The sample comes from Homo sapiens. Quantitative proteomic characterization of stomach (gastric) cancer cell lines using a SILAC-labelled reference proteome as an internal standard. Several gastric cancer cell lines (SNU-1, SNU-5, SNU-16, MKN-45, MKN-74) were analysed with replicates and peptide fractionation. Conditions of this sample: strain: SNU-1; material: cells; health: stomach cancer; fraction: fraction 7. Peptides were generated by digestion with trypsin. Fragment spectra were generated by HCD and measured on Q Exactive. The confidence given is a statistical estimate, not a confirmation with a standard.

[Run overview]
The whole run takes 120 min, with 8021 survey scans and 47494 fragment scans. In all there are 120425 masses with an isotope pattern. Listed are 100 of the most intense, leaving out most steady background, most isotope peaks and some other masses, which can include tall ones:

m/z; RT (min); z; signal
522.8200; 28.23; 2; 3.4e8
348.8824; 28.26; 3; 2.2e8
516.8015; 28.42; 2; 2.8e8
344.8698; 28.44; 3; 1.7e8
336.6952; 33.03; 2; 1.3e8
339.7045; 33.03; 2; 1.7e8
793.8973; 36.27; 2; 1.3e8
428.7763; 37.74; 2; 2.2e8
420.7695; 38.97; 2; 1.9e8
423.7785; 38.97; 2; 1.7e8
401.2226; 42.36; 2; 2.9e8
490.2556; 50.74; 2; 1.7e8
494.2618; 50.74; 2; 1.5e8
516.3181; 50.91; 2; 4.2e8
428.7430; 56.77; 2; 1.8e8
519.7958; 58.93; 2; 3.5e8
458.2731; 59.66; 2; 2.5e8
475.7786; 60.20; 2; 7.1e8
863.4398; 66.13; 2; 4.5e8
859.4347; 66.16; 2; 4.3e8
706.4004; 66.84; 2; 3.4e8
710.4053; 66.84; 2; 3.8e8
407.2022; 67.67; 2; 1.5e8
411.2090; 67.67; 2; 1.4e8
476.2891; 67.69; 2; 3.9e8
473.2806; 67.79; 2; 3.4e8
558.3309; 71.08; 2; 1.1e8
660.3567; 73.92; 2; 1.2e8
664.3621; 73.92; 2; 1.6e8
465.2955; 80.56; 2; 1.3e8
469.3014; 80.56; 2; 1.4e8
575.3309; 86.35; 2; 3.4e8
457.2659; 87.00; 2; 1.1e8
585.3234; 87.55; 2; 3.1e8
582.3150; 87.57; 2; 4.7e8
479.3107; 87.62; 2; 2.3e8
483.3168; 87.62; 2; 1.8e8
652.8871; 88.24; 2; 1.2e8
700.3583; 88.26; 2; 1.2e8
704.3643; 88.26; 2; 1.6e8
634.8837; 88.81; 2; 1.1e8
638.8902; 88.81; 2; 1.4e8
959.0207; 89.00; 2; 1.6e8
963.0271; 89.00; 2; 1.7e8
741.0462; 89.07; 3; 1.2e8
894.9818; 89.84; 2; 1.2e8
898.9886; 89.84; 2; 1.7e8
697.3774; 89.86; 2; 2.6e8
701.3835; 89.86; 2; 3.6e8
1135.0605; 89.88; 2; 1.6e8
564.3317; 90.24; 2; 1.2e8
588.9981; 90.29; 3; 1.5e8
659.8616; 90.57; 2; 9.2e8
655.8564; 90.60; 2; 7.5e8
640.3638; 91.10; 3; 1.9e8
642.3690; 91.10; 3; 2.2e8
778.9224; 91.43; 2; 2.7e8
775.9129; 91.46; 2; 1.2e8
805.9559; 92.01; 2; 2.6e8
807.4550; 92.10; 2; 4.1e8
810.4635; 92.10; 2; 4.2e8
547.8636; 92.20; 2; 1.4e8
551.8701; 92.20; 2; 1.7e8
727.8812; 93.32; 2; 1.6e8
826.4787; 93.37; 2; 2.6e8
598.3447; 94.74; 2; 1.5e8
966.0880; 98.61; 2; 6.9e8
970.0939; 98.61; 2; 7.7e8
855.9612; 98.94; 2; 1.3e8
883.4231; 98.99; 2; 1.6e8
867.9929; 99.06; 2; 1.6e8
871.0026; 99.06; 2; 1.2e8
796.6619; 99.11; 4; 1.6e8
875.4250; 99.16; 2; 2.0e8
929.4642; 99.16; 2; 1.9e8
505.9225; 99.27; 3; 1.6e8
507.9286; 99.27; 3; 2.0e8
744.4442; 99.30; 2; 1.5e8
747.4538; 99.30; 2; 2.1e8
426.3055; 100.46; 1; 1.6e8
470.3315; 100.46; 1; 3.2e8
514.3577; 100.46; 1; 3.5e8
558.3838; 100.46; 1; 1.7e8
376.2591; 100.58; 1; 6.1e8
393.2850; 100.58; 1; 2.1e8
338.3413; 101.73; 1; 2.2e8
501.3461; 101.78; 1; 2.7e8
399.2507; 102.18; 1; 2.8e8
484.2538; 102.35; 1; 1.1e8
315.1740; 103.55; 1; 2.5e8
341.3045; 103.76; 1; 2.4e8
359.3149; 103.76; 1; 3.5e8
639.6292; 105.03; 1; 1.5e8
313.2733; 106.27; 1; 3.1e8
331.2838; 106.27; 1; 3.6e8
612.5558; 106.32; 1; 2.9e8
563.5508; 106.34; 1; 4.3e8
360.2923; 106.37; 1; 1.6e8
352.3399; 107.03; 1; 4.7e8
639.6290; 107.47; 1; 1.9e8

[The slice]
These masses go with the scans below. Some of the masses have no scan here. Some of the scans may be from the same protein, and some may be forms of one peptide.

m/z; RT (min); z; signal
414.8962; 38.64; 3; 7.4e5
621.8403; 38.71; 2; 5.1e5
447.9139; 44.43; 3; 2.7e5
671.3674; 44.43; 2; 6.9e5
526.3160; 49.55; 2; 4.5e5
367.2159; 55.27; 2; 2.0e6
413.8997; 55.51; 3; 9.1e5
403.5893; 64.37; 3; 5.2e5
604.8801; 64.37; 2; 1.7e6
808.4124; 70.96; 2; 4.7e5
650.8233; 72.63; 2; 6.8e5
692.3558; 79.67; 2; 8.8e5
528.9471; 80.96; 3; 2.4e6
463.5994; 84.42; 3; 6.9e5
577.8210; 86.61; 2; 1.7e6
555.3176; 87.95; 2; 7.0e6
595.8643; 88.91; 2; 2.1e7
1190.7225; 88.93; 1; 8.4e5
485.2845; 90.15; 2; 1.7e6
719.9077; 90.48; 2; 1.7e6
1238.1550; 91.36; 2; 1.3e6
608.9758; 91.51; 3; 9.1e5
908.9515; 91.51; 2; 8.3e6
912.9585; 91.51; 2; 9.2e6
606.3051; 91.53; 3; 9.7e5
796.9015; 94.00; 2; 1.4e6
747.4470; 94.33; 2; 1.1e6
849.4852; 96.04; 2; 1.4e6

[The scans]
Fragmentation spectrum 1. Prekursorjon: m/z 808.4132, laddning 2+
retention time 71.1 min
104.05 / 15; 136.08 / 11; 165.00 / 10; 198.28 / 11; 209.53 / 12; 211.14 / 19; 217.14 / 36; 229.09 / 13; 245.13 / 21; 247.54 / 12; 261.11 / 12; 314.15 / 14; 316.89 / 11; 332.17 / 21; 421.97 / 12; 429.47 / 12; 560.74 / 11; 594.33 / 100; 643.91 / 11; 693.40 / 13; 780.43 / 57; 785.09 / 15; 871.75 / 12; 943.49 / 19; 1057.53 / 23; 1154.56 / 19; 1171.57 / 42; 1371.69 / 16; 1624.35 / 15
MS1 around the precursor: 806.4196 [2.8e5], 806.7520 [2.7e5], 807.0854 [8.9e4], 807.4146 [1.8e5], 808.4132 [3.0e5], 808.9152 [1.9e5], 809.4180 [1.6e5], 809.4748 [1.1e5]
Peptide: MLSLNNYSVPQSTR[Label:13C(6)]
Assignment confidence: confident, 99%
Protein: Protein mono-ADP-ribosyltransferase PARP9 (PARP9, Q8IXQ6)
Peak identities: imm. M = 104.05, imm. Y = 136.08, a2 = 217.14, int(NN) = 229.09, b2 = 245.13, b3-H2O = 314.15, b3 = 332.17, y5 = 594.33, y6 = 693.40, y7 = 780.43, y8 = 943.49, y9 = 1057.53, y10-NH3 = 1154.56, y10 = 1171.57, y12 = 1371.69

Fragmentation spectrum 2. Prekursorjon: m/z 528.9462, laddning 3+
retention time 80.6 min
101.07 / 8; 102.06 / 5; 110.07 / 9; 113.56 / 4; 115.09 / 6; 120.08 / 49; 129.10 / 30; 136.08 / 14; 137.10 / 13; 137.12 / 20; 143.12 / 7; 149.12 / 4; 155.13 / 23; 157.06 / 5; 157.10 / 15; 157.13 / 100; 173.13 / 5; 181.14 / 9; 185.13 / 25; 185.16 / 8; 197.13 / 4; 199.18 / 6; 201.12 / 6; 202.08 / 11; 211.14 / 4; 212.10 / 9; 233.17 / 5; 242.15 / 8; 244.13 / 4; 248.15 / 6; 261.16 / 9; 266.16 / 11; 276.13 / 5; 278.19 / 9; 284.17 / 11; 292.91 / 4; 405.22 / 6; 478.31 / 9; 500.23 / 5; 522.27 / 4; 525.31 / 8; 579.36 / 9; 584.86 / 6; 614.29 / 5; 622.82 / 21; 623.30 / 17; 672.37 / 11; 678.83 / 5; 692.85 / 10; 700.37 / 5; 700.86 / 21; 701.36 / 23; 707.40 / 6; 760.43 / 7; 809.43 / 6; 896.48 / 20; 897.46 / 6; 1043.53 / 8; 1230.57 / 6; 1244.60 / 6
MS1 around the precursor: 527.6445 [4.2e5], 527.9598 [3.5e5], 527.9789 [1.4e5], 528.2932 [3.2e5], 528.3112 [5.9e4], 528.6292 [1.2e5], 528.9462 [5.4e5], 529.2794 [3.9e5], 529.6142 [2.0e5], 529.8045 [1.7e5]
Peptide: ALGVSNFSHFQIEK[Label:13C(6)15N(2)]
Assignment confidence: confident, 99%
Protein: Aldo-keto reductase family 1 member B10 (AKR1B10, O60218)
Peak identities: imm. Q = 101.07, imm. E = 102.06, imm. H = 110.07, imm. F = 120.08, int(GV-CO) = 129.10, y1-H2O = 137.12, y1 = 155.13, int(GV) = 157.10, a2 = 157.13, b2 = 185.13, int(SN) = 202.08, b3 = 242.15, int(GVS) = 244.13, y2-H2O = 266.16, int(FQ) = 276.13, y2 = 284.17, y6 2+ = 405.22, int(SHFQ) = 500.23, y8 2+ = 522.27, y4 = 525.31, y10-NH3 2+ = 614.29, y10 2+ = 622.82, y5 = 672.37, y12 2+ = 700.86, y12 2+ M+1 = 701.36, y6 = 809.43, y7 = 896.48, y8 = 1043.53, y10 = 1244.60

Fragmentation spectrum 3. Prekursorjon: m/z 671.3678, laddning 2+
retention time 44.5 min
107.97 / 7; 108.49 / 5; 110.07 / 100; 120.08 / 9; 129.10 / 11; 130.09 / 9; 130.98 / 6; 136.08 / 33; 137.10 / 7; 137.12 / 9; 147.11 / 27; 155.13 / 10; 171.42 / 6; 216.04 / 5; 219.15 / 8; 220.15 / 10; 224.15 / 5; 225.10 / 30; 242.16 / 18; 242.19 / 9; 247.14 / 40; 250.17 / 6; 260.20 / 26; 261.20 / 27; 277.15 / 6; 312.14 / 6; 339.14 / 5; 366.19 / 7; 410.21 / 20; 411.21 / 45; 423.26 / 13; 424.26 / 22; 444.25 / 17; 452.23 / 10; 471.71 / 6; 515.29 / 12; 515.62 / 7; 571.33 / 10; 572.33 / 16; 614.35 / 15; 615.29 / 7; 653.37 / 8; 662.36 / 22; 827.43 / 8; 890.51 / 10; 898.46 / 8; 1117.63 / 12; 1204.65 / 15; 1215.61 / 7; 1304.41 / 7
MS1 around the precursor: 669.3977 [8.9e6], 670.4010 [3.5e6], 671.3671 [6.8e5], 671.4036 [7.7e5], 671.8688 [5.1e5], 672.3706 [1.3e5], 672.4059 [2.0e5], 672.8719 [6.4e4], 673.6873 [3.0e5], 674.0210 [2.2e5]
Peptide: HSNLYLVATTSK[Label:13C(6)15N(2)]
Assignment confidence: confident, 99%
Protein: AP-1 complex subunit mu-2 (AP1M2, Q9Y6Q5)
Peak identities: imm. H = 110.07, imm. Y = 136.08, y1-H2O = 137.12, y1 = 155.13, y2-H2O = 224.15, b2 = 225.10, y2 = 242.16, int(LY) = 277.15, b3 = 339.14, y4 = 444.25, b4 = 452.23, y5 = 515.29, y6 = 614.35, b5 = 615.29, precursor-H2O 2+ = 662.36, b7 = 827.43, y8 = 890.51, b8 = 898.46, y10 = 1117.63, y11 = 1204.65

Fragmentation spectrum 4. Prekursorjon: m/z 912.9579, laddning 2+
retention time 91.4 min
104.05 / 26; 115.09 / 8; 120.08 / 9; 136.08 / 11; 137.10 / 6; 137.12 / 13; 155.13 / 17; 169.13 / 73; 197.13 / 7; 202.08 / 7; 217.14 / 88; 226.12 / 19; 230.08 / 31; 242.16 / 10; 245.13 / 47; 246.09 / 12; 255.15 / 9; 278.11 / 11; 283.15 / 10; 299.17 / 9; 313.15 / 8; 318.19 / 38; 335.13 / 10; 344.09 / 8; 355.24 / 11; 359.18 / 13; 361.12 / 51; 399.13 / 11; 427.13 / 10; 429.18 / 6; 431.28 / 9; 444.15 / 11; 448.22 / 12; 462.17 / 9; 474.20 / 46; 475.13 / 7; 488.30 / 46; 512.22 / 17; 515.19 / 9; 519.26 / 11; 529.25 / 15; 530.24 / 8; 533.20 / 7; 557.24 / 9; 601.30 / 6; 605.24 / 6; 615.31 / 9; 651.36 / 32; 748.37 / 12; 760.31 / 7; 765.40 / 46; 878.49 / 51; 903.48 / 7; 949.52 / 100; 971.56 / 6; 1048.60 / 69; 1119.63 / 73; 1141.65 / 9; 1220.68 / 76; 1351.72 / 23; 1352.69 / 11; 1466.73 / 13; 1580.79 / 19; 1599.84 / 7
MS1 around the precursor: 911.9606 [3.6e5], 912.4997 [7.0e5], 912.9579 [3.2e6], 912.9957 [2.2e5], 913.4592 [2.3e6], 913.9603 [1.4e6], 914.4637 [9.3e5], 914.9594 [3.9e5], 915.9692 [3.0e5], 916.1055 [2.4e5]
Peptide: LMNDMTAVALNYGIYK[Label:13C(6)15N(2)]
Assignment confidence: confident, 99%
Protein: Heat shock protein 105 kDa (HSPH1, Q92598)
Peak identities: imm. M = 104.05, imm. Y = 136.08, y1-H2O = 137.12, y1 = 155.13, int(ND-CO) = 202.08, a2 = 217.14, int(ND) = 230.08, b2 = 245.13, int(MN) = 246.09, int(NY) = 278.11, int(ALN) = 299.17, y2 = 318.19, int(NYG) = 335.13, b3 = 359.18, int(MND) = 361.12, y3 = 431.28, int(LNYG) = 448.22, int(NDMT) = 462.17, b4 = 474.20, y4 = 488.30, b5 = 605.24, y5 = 651.36, y6-NH3 = 748.37, b7-NH3 = 760.31, y6 = 765.40, y7 = 878.49, y8 = 949.52, y9 = 1048.60, y10 = 1119.63, y11 = 1220.68, y12 = 1351.72, y13 = 1466.73, y14 = 1580.79

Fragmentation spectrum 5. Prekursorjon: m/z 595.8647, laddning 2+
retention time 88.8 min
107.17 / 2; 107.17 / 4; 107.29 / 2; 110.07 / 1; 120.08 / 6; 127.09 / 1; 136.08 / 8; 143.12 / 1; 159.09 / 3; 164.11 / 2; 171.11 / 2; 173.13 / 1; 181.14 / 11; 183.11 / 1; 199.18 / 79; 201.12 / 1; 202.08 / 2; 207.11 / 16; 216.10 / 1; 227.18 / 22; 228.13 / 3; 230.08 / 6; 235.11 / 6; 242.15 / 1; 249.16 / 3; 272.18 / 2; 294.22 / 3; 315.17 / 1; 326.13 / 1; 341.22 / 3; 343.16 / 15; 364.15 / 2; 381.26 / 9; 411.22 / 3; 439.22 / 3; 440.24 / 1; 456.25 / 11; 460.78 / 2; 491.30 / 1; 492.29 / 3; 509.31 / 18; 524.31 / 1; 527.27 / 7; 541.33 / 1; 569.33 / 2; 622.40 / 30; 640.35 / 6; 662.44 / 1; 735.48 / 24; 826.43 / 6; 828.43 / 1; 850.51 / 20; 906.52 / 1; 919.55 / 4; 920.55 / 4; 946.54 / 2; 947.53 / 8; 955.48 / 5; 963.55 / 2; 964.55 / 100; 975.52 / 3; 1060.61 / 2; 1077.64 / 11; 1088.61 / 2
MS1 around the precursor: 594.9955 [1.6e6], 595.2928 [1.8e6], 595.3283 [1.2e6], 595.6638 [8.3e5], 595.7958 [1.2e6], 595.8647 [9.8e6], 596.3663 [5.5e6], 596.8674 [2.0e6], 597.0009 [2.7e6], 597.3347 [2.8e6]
Peptide: IINDLLQSLR[Label:13C(6)]
Assignment confidence: confident, 99%
Protein: Far upstream element-binding protein 2 (KHSRP, Q92945)
Peak identities: y1-NH3 = 164.11, int(SL-CO) = 173.13, y1 = 181.14, int(SL-H2O) = 183.11, a2 = 199.18, int(SL) = 201.12, int(ND-CO) = 202.08, int(QS) = 216.10, b2 = 227.18, int(IN) = 228.13, int(ND) = 230.08, int(LQ) = 242.15, y2 = 294.22, b3 = 341.22, int(IND) = 343.16, y3 = 381.26, b4-NH3 = 439.22, b4 = 456.25, y4-H2O = 491.30, y4-NH3 = 492.29, y4 = 509.31, a5 = 541.33, b5 = 569.33, y5 = 622.40, y6 = 735.48, y7 = 850.51, y8-H2O = 946.54, y8-NH3 = 947.53, y8 = 964.55, y9-NH3 = 1060.61, y9 = 1077.64

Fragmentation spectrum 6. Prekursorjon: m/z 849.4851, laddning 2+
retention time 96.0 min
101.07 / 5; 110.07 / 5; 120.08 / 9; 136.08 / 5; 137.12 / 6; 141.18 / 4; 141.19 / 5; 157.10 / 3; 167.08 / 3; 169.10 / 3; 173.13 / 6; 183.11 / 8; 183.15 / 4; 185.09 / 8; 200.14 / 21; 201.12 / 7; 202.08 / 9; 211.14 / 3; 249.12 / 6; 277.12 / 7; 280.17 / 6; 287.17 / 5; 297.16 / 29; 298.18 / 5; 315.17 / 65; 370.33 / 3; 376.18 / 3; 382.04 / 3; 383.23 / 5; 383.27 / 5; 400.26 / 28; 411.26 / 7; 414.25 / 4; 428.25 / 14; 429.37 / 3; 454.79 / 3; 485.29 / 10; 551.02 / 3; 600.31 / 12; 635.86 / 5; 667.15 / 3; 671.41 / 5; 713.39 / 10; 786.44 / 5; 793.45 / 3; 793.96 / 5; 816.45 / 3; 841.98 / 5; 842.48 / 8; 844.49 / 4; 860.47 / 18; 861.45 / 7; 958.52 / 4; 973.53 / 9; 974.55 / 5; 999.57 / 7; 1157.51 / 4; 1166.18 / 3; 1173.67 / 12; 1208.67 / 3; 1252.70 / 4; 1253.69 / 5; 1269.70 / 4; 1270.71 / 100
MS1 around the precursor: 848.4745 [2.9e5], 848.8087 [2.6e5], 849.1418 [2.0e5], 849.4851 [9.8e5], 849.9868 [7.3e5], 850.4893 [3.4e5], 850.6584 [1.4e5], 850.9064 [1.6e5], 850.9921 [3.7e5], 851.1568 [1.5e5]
Peptide: ISNIPSLIFLDATTGK[Label:13C(6)15N(2)]
Assignment confidence: confident, 99%
Protein: Nucleoredoxin (NXN, Q6DKJ4)
Peak identities: imm. F = 120.08, y1-H2O = 137.12, int(PS-CO) = 157.10, int(PS-H2O) = 167.08, a2 = 173.13, b2-H2O = 183.11, int(IP-CO) = 183.15, int(PS) = 185.09, b2 = 201.12, int(SN) = 202.08, int(IP) = 211.14, int(IPS-H2O) = 280.17, a3 = 287.17, b3-H2O = 297.16, int(IPS) = 298.18, b3 = 315.17, a4 = 400.26, int(IPSL) = 411.26, y4 = 414.25, b4 = 428.25, y5 = 485.29, y6 = 600.31, y12 2+ = 635.86, int(PSLIFL) = 671.41, y7 = 713.39, y8 = 860.47, y9 = 973.53, y11 = 1173.67, y12-H2O = 1252.70, y12-NH3 = 1253.69, y12 = 1270.71

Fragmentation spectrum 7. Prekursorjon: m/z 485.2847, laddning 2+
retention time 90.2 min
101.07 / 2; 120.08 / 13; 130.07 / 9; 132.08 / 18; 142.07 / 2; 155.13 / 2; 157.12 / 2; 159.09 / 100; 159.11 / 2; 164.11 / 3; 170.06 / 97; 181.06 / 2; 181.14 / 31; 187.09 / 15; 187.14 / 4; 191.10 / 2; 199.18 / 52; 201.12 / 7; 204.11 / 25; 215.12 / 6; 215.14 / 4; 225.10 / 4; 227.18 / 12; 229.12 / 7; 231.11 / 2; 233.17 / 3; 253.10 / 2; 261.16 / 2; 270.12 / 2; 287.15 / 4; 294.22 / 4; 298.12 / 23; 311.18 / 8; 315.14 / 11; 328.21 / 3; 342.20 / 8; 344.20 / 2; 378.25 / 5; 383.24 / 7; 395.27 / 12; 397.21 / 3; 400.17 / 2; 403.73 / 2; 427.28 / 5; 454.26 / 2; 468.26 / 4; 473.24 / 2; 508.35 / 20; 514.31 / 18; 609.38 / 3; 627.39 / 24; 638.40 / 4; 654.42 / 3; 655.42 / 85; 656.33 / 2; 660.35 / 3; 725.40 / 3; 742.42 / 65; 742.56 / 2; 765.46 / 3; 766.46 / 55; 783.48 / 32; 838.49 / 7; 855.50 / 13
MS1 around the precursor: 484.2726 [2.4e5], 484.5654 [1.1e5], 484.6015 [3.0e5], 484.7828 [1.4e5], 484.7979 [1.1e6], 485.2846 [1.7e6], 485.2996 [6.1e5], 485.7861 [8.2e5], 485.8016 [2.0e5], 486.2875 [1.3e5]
Peptide: WQFLTLR[Label:13C(6)]
Assignment confidence: confident, 99%
Protein: Leucine--tRNA ligase, cytoplasmic (LARS1, Q9P2J5)
Peak identities: imm. Q = 101.07, imm. F = 120.08, imm. W = 159.09, y1-NH3 = 164.11, y1 = 181.14, int(LT-CO) = 187.14, int(LT) = 215.14, int(FL-CO) = 233.17, int(FL) = 261.16, a2 = 287.15, y2 = 294.22, b2-NH3 = 298.12, b2 = 315.14, y3-NH3 = 378.25, y6-H2O 2+ = 383.24, y3 = 395.27, y4 = 508.35, y5-NH3 = 638.40, y5 = 655.42, y6-NH3 = 766.46, y6 = 783.48

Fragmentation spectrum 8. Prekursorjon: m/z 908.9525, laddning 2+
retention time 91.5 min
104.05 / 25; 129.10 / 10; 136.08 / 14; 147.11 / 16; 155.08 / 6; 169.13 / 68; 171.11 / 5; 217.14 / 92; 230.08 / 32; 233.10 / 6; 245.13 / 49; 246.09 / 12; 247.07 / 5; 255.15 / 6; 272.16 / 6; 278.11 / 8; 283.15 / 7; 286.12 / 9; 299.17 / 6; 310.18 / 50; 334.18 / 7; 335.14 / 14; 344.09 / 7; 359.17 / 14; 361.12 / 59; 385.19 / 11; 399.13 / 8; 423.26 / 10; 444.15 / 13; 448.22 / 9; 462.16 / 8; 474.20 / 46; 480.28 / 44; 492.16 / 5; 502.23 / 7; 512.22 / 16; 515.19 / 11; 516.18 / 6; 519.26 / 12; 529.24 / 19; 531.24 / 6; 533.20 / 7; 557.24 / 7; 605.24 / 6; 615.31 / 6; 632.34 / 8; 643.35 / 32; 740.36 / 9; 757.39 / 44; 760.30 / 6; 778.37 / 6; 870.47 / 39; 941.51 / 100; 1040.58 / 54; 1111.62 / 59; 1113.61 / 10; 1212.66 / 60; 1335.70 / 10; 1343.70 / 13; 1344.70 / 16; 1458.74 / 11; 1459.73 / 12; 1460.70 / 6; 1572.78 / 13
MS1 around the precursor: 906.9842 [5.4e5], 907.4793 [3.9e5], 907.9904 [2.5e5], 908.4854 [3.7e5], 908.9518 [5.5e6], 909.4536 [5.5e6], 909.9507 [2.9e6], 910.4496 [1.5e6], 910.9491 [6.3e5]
Against scan 4, this peptide measures about 8.01 Da lighter. Shared peaks include that scan's b2, b3, b4 and b5. Shifted by that mass: that scan's y1 to 147.11, y2 to 310.18, y3 to 423.26, y4 to 480.28, y5 to 643.35.
Peptide: LMNDMTAVALNYGIYK
Assignment confidence: confident, 99%
Protein: Heat shock protein 105 kDa (HSPH1, Q92598)
Peak identities: imm. M = 104.05, y1-H2O = 129.10, imm. Y = 136.08, y1 = 147.11, int(AV) = 171.11, a2 = 217.14, int(ND) = 230.08, int(MT) = 233.10, b2 = 245.13, int(MN) = 246.09, int(DM) = 247.07, int(TAV) = 272.16, int(NY) = 278.11, int(ALN) = 299.17, y2 = 310.18, int(YGI) = 334.18, int(NYG) = 335.14, b3 = 359.17, int(MND) = 361.12, y3 = 423.26, int(LNYG) = 448.22, int(NDMT) = 462.16, b4 = 474.20, y4 = 480.28, int(MNDM) = 492.16, b5 = 605.24, y5 = 643.35, y6-NH3 = 740.36, y6 = 757.39, b7-NH3 = 760.30, y7 = 870.47, y8 = 941.51, y9 = 1040.58, y10 = 1111.62, y11 = 1212.66, y12 = 1343.70, y12 M+1 = 1344.70, y13 = 1458.74, y13 M+1 = 1459.73, y14 = 1572.78

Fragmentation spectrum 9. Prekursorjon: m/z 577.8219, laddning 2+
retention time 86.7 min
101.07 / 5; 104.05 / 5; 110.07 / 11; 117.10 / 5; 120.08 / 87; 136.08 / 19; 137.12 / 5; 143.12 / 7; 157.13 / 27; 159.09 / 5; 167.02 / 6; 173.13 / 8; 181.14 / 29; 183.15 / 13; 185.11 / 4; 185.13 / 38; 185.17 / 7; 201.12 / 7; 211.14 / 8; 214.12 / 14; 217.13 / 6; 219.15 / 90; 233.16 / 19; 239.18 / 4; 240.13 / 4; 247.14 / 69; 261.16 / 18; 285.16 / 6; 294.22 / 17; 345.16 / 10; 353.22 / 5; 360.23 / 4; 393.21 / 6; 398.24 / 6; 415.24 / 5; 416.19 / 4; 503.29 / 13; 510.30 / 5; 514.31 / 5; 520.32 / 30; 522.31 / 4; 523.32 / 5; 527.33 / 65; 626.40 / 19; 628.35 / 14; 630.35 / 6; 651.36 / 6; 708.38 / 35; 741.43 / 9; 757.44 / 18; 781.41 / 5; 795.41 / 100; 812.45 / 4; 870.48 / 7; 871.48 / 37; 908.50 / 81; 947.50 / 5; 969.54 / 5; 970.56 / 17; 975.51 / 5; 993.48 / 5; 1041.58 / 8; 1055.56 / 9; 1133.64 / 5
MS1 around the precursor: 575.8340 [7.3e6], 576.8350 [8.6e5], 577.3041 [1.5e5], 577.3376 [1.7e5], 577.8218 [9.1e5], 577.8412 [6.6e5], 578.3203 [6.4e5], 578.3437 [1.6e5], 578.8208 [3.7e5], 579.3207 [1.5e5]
Peptide: VFLSGMPELR[Label:13C(6)]
Assignment confidence: confident, 99%
Protein: AP-1 complex subunit mu-2 (AP1M2, Q9Y6Q5) (or a close relative)
Peak identities: imm. M = 104.05, imm. F = 120.08, int(LS-CO) = 173.13, y1 = 181.14, int(LS) = 201.12, a2 = 219.15, b2 = 247.14, y2 = 294.22, b3 = 360.23, y4-NH3 = 503.29, y4 = 520.32, y5 = 651.36, y6 = 708.38, y7 = 795.41, y8 = 908.50, y9 = 1055.56

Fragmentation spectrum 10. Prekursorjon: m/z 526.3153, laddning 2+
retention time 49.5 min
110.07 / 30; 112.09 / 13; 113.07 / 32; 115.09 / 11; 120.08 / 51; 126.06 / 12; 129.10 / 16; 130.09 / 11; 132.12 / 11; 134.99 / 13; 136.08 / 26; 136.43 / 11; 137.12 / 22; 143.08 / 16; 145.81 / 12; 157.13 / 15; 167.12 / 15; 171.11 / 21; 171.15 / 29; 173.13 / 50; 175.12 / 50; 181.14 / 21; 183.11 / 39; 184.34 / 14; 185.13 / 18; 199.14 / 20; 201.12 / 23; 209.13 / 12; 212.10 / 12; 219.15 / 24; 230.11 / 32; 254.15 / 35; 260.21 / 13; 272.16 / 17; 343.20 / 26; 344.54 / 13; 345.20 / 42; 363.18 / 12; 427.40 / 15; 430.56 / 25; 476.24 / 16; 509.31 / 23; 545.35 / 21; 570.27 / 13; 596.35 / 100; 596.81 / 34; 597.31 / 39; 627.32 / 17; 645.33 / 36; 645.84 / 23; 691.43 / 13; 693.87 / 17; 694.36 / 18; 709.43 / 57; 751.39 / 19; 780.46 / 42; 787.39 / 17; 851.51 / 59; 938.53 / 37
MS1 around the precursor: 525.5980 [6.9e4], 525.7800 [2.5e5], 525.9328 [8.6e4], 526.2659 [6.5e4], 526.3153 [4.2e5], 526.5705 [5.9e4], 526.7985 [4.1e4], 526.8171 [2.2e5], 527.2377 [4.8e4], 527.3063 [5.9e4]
Peptide: LSAALSSLQR[Label:13C(6)]
Assignment confidence: confident, 99%
Protein: Calmodulin-regulated spectrin-associated protein 3 (CAMSAP3, Q9P1Y5)
Peak identities: a2 = 173.13, y1 = 181.14, b2-H2O = 183.11, b2 = 201.12, int(SAA-H2O) = 212.10, int(SAA) = 230.11, b3-H2O = 254.15, b3 = 272.16, b4 = 343.20, y4 = 509.31, y5 = 596.35, y6 = 709.43, y7 = 780.46, y8 = 851.51

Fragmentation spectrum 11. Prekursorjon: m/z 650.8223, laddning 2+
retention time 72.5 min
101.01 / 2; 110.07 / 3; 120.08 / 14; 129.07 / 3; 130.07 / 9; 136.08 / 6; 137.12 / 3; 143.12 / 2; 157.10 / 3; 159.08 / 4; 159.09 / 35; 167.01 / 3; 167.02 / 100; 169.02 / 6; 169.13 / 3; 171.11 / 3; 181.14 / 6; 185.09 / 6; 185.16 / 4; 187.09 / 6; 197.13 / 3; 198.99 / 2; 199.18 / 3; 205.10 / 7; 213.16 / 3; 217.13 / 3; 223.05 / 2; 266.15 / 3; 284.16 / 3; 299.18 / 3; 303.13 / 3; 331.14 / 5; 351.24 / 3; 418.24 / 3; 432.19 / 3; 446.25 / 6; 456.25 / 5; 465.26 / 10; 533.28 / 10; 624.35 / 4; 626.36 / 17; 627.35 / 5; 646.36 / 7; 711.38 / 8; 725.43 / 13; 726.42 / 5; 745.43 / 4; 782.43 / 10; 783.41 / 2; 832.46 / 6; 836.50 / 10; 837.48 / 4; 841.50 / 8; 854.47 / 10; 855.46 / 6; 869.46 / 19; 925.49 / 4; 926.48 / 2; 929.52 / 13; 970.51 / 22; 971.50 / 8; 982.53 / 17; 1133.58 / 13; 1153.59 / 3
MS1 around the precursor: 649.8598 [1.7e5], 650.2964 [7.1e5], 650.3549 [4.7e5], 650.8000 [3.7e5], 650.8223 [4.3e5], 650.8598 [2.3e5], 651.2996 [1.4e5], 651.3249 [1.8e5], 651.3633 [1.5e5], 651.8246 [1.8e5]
Peptide: SGWTSASSWAVR[Label:13C(6)]
Assignment confidence: confident, 99%
Protein: Protein SCAF11 (SCAF11, Q99590)
Peak identities: imm. W = 159.09, y1 = 181.14, b3 = 331.14, y3 = 351.24, b4 = 432.19, y5 = 624.35, y6 = 711.38, y7 = 782.43, y8 = 869.46, y9 = 970.51

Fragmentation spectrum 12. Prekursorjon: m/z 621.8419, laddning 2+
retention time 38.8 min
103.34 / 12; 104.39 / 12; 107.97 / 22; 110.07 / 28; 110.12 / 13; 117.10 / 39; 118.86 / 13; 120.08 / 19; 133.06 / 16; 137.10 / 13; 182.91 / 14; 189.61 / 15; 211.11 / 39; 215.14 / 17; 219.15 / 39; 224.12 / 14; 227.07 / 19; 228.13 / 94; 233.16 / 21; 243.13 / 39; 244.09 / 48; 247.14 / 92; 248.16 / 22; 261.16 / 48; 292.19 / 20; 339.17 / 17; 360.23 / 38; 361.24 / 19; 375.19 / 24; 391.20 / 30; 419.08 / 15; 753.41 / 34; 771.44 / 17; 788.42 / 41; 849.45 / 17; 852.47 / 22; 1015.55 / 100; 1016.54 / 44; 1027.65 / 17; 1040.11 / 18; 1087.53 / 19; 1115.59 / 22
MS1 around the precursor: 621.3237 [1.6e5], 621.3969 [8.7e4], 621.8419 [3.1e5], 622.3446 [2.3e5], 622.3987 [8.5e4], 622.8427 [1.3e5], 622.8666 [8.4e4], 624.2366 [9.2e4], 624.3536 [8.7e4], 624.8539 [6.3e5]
Peptide: VQYVIQGYHK[Label:13C(6)15N(2)]
Assignment confidence: confident, 98%
Protein: BRISC and BRCA1-A complex member 2 (BABAM2, Q9NXR7)
Peak identities: imm. H = 110.07, b2-NH3 = 211.11, b2 = 228.13, y2 = 292.19, b3 = 391.20, y6 = 753.41, b7 = 788.42, y7 = 852.47, y8 = 1015.55

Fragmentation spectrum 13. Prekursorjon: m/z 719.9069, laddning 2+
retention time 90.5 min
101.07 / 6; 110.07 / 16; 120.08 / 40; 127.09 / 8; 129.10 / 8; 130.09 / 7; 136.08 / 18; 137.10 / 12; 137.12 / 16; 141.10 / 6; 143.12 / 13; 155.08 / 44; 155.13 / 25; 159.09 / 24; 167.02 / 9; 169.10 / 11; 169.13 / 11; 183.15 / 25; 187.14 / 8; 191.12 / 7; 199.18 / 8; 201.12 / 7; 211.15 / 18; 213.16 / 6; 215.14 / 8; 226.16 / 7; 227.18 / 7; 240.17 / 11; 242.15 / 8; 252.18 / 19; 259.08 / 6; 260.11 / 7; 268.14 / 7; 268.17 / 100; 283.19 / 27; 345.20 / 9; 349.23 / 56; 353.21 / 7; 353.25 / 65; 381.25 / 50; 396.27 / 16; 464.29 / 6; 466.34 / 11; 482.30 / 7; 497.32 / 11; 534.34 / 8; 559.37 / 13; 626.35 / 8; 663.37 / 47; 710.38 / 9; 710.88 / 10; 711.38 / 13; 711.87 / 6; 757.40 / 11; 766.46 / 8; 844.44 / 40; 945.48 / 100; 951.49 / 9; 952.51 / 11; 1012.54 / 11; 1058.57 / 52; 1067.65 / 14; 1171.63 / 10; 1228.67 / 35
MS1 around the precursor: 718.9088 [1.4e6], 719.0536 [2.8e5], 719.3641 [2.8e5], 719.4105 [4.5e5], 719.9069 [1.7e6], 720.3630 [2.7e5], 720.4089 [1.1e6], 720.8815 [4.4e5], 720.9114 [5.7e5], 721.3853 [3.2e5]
Peptide: LPGLITSMETIGAK[Label:13C(6)15N(2)]
Assignment confidence: confident, 99%
Protein: Exocyst complex component 7 (EXOC7, Q9UPT5)
Peak identities: int(PG-CO) = 127.09, y1-H2O = 137.12, int(PG) = 155.08, y1 = 155.13, a2 = 183.15, int(IT-CO) = 187.14, int(LI-CO) = 199.18, b2 = 211.15, int(IT) = 215.14, y2 = 226.16, int(LI) = 227.18, a3 = 240.17, int(IGA) = 242.15, b3 = 268.17, y3 = 283.19, a4 = 353.25, b4 = 381.25, y4 = 396.27, int(PGLIT) = 482.30, y5 = 497.32, y6 = 626.35, y13 2+ = 663.37, precursor-NH3 2+ = 711.38, y7 = 757.40, y8 = 844.44, y9 = 945.48, y10 = 1058.57, y11 = 1171.63, y12 = 1228.67

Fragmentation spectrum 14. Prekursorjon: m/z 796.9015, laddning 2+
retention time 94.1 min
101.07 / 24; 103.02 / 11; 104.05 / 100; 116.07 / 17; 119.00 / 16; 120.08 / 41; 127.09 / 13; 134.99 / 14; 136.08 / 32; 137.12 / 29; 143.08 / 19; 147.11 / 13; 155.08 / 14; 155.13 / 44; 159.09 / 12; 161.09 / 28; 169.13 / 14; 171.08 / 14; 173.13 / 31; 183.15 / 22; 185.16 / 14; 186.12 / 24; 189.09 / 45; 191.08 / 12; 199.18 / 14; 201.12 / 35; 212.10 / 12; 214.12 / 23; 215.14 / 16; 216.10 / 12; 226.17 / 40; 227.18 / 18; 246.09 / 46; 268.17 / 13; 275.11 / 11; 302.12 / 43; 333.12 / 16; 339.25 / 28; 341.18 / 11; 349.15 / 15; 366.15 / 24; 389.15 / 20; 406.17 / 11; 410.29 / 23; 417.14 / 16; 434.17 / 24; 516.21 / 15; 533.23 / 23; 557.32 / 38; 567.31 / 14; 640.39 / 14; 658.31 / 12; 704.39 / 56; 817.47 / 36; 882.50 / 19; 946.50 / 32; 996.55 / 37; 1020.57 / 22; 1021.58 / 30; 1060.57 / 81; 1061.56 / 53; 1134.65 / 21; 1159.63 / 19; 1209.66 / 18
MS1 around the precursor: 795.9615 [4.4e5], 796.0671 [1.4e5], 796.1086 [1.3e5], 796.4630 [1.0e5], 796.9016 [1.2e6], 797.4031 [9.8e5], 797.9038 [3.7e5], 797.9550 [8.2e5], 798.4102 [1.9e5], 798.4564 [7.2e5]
Peptide: TSMNVNEIFM[Oxidation]AIAK[Label:13C(6)15N(2)]
Assignment confidence: confident, 99%
Protein: Ras-related protein Rab-5A (RAB5A, P20339)
Peak identities: imm. M = 104.05, imm. F = 120.08, y1-H2O = 137.12, y1 = 155.13, a2 = 161.09, b2-H2O = 171.08, int(NV-CO) = 186.12, b2 = 189.09, int(NV) = 214.12, y2 = 226.17, int(MN) = 246.09, b3-H2O = 302.12, int(SMN) = 333.12, y3 = 339.25, int(FM[Oxidation]A) = 366.15, y4 = 410.29, b4-NH3 = 417.14, b4 = 434.17, b5-NH3 = 516.21, b5 = 533.23, y5 = 557.32, y6-CH4SO = 640.39, y6 = 704.39, y7 = 817.47, y8 = 946.50, y9 = 1060.57, y10 = 1159.63

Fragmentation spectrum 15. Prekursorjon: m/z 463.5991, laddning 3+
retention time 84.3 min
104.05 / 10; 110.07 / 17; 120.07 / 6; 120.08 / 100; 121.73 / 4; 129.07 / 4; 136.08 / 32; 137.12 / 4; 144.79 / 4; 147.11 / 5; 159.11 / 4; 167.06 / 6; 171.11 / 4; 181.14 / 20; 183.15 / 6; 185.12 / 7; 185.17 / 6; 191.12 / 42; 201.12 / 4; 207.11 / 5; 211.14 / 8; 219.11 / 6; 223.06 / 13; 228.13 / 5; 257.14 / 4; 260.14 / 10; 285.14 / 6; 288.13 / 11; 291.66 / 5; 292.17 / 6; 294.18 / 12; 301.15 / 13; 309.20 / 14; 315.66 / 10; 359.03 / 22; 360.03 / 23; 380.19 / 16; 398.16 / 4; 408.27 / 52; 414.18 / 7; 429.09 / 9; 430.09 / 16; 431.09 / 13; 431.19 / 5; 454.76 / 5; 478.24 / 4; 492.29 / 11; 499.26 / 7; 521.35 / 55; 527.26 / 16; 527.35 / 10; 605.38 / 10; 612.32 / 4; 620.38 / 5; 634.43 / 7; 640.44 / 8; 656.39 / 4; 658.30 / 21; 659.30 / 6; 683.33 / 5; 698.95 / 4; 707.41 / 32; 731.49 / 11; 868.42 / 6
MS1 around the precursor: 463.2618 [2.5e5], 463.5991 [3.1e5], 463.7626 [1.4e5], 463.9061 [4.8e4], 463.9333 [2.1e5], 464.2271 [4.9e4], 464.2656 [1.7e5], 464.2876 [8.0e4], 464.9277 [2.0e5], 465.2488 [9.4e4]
Peptide: IEHFMPLLVQR[Label:13C(6)]
Assignment confidence: confident, 99%
Protein: AP-1 complex subunit mu-2 (AP1M2, Q9Y6Q5)
Peak identities: imm. M = 104.05, imm. H = 110.07, imm. F = 120.08, y1 = 181.14, int(PL-CO) = 183.15, int(PL) = 211.14, int(VQ) = 228.13, int(HF-CO) = 257.14, int(HF) = 285.14, y2-NH3 = 292.17, y2 = 309.20, b3 = 380.19, y3 = 408.27, a4 = 499.26, y4 = 521.35, b4 = 527.26, y5 = 634.43, b5 = 658.30, y6 = 731.49

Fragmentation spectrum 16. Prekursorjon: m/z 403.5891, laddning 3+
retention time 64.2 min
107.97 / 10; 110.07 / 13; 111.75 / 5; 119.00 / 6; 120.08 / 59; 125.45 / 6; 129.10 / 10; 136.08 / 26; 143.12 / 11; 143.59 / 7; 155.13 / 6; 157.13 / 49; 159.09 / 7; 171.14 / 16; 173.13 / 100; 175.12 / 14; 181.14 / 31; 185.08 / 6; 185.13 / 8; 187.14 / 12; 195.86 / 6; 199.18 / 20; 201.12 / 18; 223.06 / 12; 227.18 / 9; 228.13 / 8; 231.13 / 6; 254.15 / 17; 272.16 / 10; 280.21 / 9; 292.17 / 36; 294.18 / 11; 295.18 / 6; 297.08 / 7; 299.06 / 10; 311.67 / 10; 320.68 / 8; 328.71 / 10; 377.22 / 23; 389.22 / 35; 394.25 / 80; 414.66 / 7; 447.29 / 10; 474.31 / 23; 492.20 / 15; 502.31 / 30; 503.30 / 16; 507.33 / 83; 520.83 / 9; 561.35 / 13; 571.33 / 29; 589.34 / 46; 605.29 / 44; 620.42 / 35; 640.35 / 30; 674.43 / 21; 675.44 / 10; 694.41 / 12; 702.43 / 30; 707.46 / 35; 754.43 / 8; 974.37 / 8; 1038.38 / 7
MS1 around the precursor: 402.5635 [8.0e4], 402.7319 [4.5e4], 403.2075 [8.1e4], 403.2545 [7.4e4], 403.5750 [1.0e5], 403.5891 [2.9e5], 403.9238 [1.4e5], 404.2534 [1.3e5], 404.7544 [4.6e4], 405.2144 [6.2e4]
Peptide: R[Label:13C(6)]EPLSLINVR[Label:13C(6)]
Assignment confidence: confident, 99%
Protein: Serine/threonine-protein phosphatase PGAM5, mitochondrial (PGAM5, Q96HS1)
Peak identities: y1 = 181.14, y2 = 280.21, b2 = 292.17, b5 2+ = 295.18, y3-NH3 = 377.22, b3 = 389.22, y3 = 394.25, a4 = 474.31, b4 = 502.31, y4 = 507.33, a5 = 561.35, b5-H2O = 571.33, b5 = 589.34, y5 = 620.42, a6 = 674.43, b6 = 702.43, y6 = 707.46

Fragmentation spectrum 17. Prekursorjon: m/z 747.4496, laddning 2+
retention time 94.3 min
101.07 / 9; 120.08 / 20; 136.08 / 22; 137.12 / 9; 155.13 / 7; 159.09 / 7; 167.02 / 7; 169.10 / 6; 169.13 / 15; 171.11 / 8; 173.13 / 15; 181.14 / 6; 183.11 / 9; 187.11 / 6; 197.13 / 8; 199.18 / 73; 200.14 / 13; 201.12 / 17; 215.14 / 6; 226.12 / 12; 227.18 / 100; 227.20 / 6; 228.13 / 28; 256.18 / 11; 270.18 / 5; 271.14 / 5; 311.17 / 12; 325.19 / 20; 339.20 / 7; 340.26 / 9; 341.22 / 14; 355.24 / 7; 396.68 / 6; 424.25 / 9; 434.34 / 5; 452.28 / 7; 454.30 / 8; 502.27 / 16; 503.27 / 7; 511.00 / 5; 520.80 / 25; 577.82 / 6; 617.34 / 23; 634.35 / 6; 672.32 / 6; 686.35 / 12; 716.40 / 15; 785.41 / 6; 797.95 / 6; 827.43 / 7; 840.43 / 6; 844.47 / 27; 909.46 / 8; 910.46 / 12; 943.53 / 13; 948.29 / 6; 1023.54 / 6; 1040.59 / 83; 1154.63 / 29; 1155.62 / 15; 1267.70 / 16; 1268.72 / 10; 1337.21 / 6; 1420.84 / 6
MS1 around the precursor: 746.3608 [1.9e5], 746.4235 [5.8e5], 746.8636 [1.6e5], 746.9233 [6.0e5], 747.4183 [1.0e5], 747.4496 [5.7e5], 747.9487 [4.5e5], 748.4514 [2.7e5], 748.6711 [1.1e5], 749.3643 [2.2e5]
Peptide: ILLNPVQVFDVTK[Label:13C(6)15N(2)]
Assignment confidence: probable, 90%
Protein: Diacylglycerol kinase epsilon (DGKE, P52429)
Peak identities: imm. Q = 101.07, imm. F = 120.08, y1-H2O = 137.12, y1 = 155.13, int(PV-CO) = 169.13, int(VT-CO) = 173.13, int(VT-H2O) = 183.11, int(PV) = 197.13, a2 = 199.18, int(LN-CO) = 200.14, int(VT) = 201.12, b2 = 227.18, int(LN) = 228.13, y2 = 256.18, int(NPV) = 311.17, int(LNP) = 325.19, b3 = 340.26, int(LLN) = 341.22, y3 = 355.24, int(LNPV) = 424.25, b4 = 454.30, y9 2+ = 520.80, y10 2+ = 577.82, y5 = 617.34, y11 2+ = 634.35, int(PVQVFD) = 686.35, y6 = 716.40, y7-NH3 = 827.43, y7 = 844.47, y8 = 943.53, y9 = 1040.59, y10 = 1154.63, y11 = 1267.70

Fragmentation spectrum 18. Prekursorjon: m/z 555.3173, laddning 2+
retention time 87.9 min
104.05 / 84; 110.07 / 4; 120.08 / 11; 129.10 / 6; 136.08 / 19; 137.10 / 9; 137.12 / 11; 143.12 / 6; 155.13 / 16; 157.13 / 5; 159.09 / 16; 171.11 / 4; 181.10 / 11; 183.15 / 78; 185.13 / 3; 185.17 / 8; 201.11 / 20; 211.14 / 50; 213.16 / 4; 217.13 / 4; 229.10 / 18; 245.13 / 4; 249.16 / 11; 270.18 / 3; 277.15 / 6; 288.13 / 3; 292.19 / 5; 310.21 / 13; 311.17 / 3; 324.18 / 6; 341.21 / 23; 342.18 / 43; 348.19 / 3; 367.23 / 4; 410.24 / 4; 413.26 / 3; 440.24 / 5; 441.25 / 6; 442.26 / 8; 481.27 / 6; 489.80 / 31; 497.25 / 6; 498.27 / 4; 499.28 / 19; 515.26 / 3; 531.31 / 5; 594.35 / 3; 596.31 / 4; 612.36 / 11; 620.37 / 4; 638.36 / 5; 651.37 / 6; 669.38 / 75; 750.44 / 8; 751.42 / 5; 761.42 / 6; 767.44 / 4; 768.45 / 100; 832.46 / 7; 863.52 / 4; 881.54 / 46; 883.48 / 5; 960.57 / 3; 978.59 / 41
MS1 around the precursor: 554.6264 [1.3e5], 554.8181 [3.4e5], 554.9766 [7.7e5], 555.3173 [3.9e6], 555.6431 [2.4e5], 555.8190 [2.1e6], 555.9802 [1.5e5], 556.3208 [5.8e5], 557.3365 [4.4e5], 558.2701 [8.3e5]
Peptide: MPIVGLGTWK[Label:13C(6)15N(2)]
Assignment confidence: confident, 99%
Protein: Aldo-keto reductase family 1 member B10 (AKR1B10, O60218)
Peak identities: imm. M = 104.05, y1-H2O = 137.12, int(GL-CO) = 143.12, y1 = 155.13, imm. W = 159.09, int(GL) = 171.11, int(PI-CO) = 183.15, int(IV-CO) = 185.17, a2 = 201.11, int(PI) = 211.14, int(IV) = 213.16, b2 = 229.10, int(IVG) = 270.18, int(TW) = 288.13, int(PIV) = 310.21, b3-H2O = 324.18, y2 = 341.21, b3 = 342.18, int(PIVG) = 367.23, a4 = 413.26, b4 = 441.25, y3 = 442.26, y4-H2O = 481.27, y9 2+ = 489.80, y4 = 499.28, y5-H2O = 594.35, y5 = 612.36, y6-H2O = 651.37, y6 = 669.38, y7-H2O = 750.44, b8-H2O = 751.42, y7 = 768.45, y8-H2O = 863.52, y8 = 881.54, y9-H2O = 960.57, y9 = 978.59

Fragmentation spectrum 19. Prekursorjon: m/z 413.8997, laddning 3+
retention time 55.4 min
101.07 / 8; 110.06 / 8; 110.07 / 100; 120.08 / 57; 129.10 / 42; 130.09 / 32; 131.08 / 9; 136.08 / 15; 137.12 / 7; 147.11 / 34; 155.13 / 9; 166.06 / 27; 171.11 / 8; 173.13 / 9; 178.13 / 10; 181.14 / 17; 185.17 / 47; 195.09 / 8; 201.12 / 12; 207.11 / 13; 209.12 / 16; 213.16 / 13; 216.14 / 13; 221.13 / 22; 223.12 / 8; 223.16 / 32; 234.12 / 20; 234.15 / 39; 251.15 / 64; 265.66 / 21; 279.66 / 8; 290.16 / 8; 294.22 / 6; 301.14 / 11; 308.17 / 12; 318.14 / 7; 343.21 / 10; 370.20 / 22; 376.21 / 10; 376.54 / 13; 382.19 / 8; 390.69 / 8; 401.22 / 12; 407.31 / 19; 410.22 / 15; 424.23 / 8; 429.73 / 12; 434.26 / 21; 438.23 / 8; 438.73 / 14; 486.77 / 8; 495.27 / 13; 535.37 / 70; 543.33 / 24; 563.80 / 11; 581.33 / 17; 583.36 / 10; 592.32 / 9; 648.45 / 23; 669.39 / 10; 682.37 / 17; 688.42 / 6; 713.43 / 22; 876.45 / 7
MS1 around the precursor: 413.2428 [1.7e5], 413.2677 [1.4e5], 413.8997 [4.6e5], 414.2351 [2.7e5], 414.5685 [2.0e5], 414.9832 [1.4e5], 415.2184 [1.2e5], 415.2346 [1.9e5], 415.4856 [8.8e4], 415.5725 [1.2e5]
Peptide: LHLGHTFSLSK
Assignment confidence: confident, 99%
Protein: Leucine--tRNA ligase, cytoplasmic (LARS1, Q9P2J5)
Peak identities: imm. H = 110.07, imm. F = 120.08, y1-H2O = 129.10, y1-NH3 = 130.09, y1 = 147.11, int(LG) = 171.11, int(SL-CO) = 173.13, int(GH) = 195.09, int(SL) = 201.12, y4-NH3 2+ = 209.12, y2-H2O = 216.14, a2 = 223.16, y2 = 234.15, b2 = 251.15, b5 2+ = 279.66, int(HLG) = 308.17, y10 3+ = 376.21, y10 3+ M+1 = 376.54, y7-H2O 2+ = 401.22, y7 2+ = 410.22, y8-H2O 2+ = 429.73, y4 = 434.26, b8-H2O 2+ = 438.23, y8 2+ = 438.73, y9-NH3 2+ = 486.77, y9 2+ = 495.27, y10 2+ = 563.80, y5 = 581.33, y6 = 682.37, y8 = 876.45

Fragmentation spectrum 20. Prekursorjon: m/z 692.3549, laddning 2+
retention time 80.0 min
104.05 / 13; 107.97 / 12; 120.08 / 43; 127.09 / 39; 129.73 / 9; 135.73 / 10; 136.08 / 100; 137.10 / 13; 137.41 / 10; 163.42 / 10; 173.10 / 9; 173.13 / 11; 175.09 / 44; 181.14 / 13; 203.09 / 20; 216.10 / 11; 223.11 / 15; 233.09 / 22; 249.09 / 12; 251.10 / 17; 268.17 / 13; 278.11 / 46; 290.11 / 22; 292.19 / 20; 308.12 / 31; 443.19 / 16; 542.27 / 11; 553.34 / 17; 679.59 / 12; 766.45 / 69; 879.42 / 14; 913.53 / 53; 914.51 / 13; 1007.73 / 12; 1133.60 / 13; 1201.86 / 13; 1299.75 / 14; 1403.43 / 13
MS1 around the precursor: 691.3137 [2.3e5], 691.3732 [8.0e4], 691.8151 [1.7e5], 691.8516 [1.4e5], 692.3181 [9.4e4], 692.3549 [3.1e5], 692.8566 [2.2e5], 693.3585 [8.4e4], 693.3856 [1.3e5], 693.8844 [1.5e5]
Peptide: YSGYFGGVTALSR[Label:13C(6)]
Assignment confidence: confident, 99%
Protein: Beta-1,4-galactosyltransferase 4 (B4GALT4, O60513)
Peak identities: imm. F = 120.08, imm. Y = 136.08, y1 = 181.14, a2 = 223.11, b2-H2O = 233.09, b2 = 251.10, y2 = 268.17, b3-H2O = 290.11, b3 = 308.12, y5 = 553.34, y8 = 766.45, y9 = 913.53, y11 = 1133.60

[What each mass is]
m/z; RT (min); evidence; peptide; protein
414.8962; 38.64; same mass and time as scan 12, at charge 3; VQYVIQGYHK[Label:13C(6)15N(2)]; BABAM2
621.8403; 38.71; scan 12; VQYVIQGYHK[Label:13C(6)15N(2)]; BABAM2
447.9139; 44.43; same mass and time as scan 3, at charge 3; HSNLYLVATTSK[Label:13C(6)15N(2)]; AP1M2
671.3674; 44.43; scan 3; HSNLYLVATTSK[Label:13C(6)15N(2)]; AP1M2
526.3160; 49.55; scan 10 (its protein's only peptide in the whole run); LSAALSSLQR[Label:13C(6)]; CAMSAP3 (rests on one peptide)
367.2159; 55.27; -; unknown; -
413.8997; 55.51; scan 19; LHLGHTFSLSK; LARS1
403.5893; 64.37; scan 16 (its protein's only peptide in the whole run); R[Label:13C(6)]EPLSLINVR[Label:13C(6)]; PGAM5 (rests on one peptide)
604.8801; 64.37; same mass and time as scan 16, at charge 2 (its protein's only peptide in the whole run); R[Label:13C(6)]EPLSLINVR[Label:13C(6)]; PGAM5 (rests on one peptide)
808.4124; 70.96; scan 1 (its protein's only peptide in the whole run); MLSLNNYSVPQSTR[Label:13C(6)]; PARP9 (rests on one peptide)
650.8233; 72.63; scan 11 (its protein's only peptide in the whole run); SGWTSASSWAVR[Label:13C(6)]; SCAF11 (rests on one peptide)
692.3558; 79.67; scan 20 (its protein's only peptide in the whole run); YSGYFGGVTALSR[Label:13C(6)]; B4GALT4 (rests on one peptide)
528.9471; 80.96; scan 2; ALGVSNFSHFQIEK[Label:13C(6)15N(2)]; AKR1B10
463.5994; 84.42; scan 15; IEHFMPLLVQR[Label:13C(6)]; AP1M2
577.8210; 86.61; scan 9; VFLSGMPELR[Label:13C(6)]; AP1M2 (or a close relative)
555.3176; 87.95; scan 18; MPIVGLGTWK[Label:13C(6)15N(2)]; AKR1B10
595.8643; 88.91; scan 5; IINDLLQSLR[Label:13C(6)]; KHSRP
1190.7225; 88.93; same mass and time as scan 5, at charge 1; IINDLLQSLR[Label:13C(6)]; KHSRP
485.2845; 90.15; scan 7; WQFLTLR[Label:13C(6)]; LARS1
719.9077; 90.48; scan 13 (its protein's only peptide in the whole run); LPGLITSMETIGAK[Label:13C(6)15N(2)]; EXOC7 (rests on one peptide)
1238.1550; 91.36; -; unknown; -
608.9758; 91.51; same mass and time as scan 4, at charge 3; LMNDMTAVALNYGIYK[Label:13C(6)15N(2)]; HSPH1
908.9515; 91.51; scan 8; LMNDMTAVALNYGIYK; HSPH1
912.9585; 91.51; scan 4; LMNDMTAVALNYGIYK[Label:13C(6)15N(2)]; HSPH1
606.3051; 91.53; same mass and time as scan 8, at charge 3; LMNDMTAVALNYGIYK; HSPH1
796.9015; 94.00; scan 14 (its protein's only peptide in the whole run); TSMNVNEIFM[Oxidation]AIAK[Label:13C(6)15N(2)]; RAB5A (rests on one peptide)
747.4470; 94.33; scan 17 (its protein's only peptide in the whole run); ILLNPVQVFDVTK[Label:13C(6)15N(2)]; DGKE (rests on one peptide)
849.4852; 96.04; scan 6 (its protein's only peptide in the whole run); ISNIPSLIFLDATTGK[Label:13C(6)15N(2)]; NXN (rests on one peptide)

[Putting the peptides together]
- Scans 2 and 18: 2 peptides of Aldo-keto reductase family 1 member B10 (AKR1B10, O60218). These scans cover residues 13-22 and 156-169 of its 316 residues.
- Scans 3, 9 and 15: 3 peptides of AP-1 complex subunit mu-2 (AP1M2, Q9Y6Q5). These scans cover residues 30-40, 62-73 and 202-211 of its 423 residues. 1 of the peptides could also come from a close relative.
- Scans 7 and 19: 2 peptides of Leucine--tRNA ligase, cytoplasmic (LARS1, Q9P2J5). These scans cover residues 59-69 and 220-226 of its 1176 residues.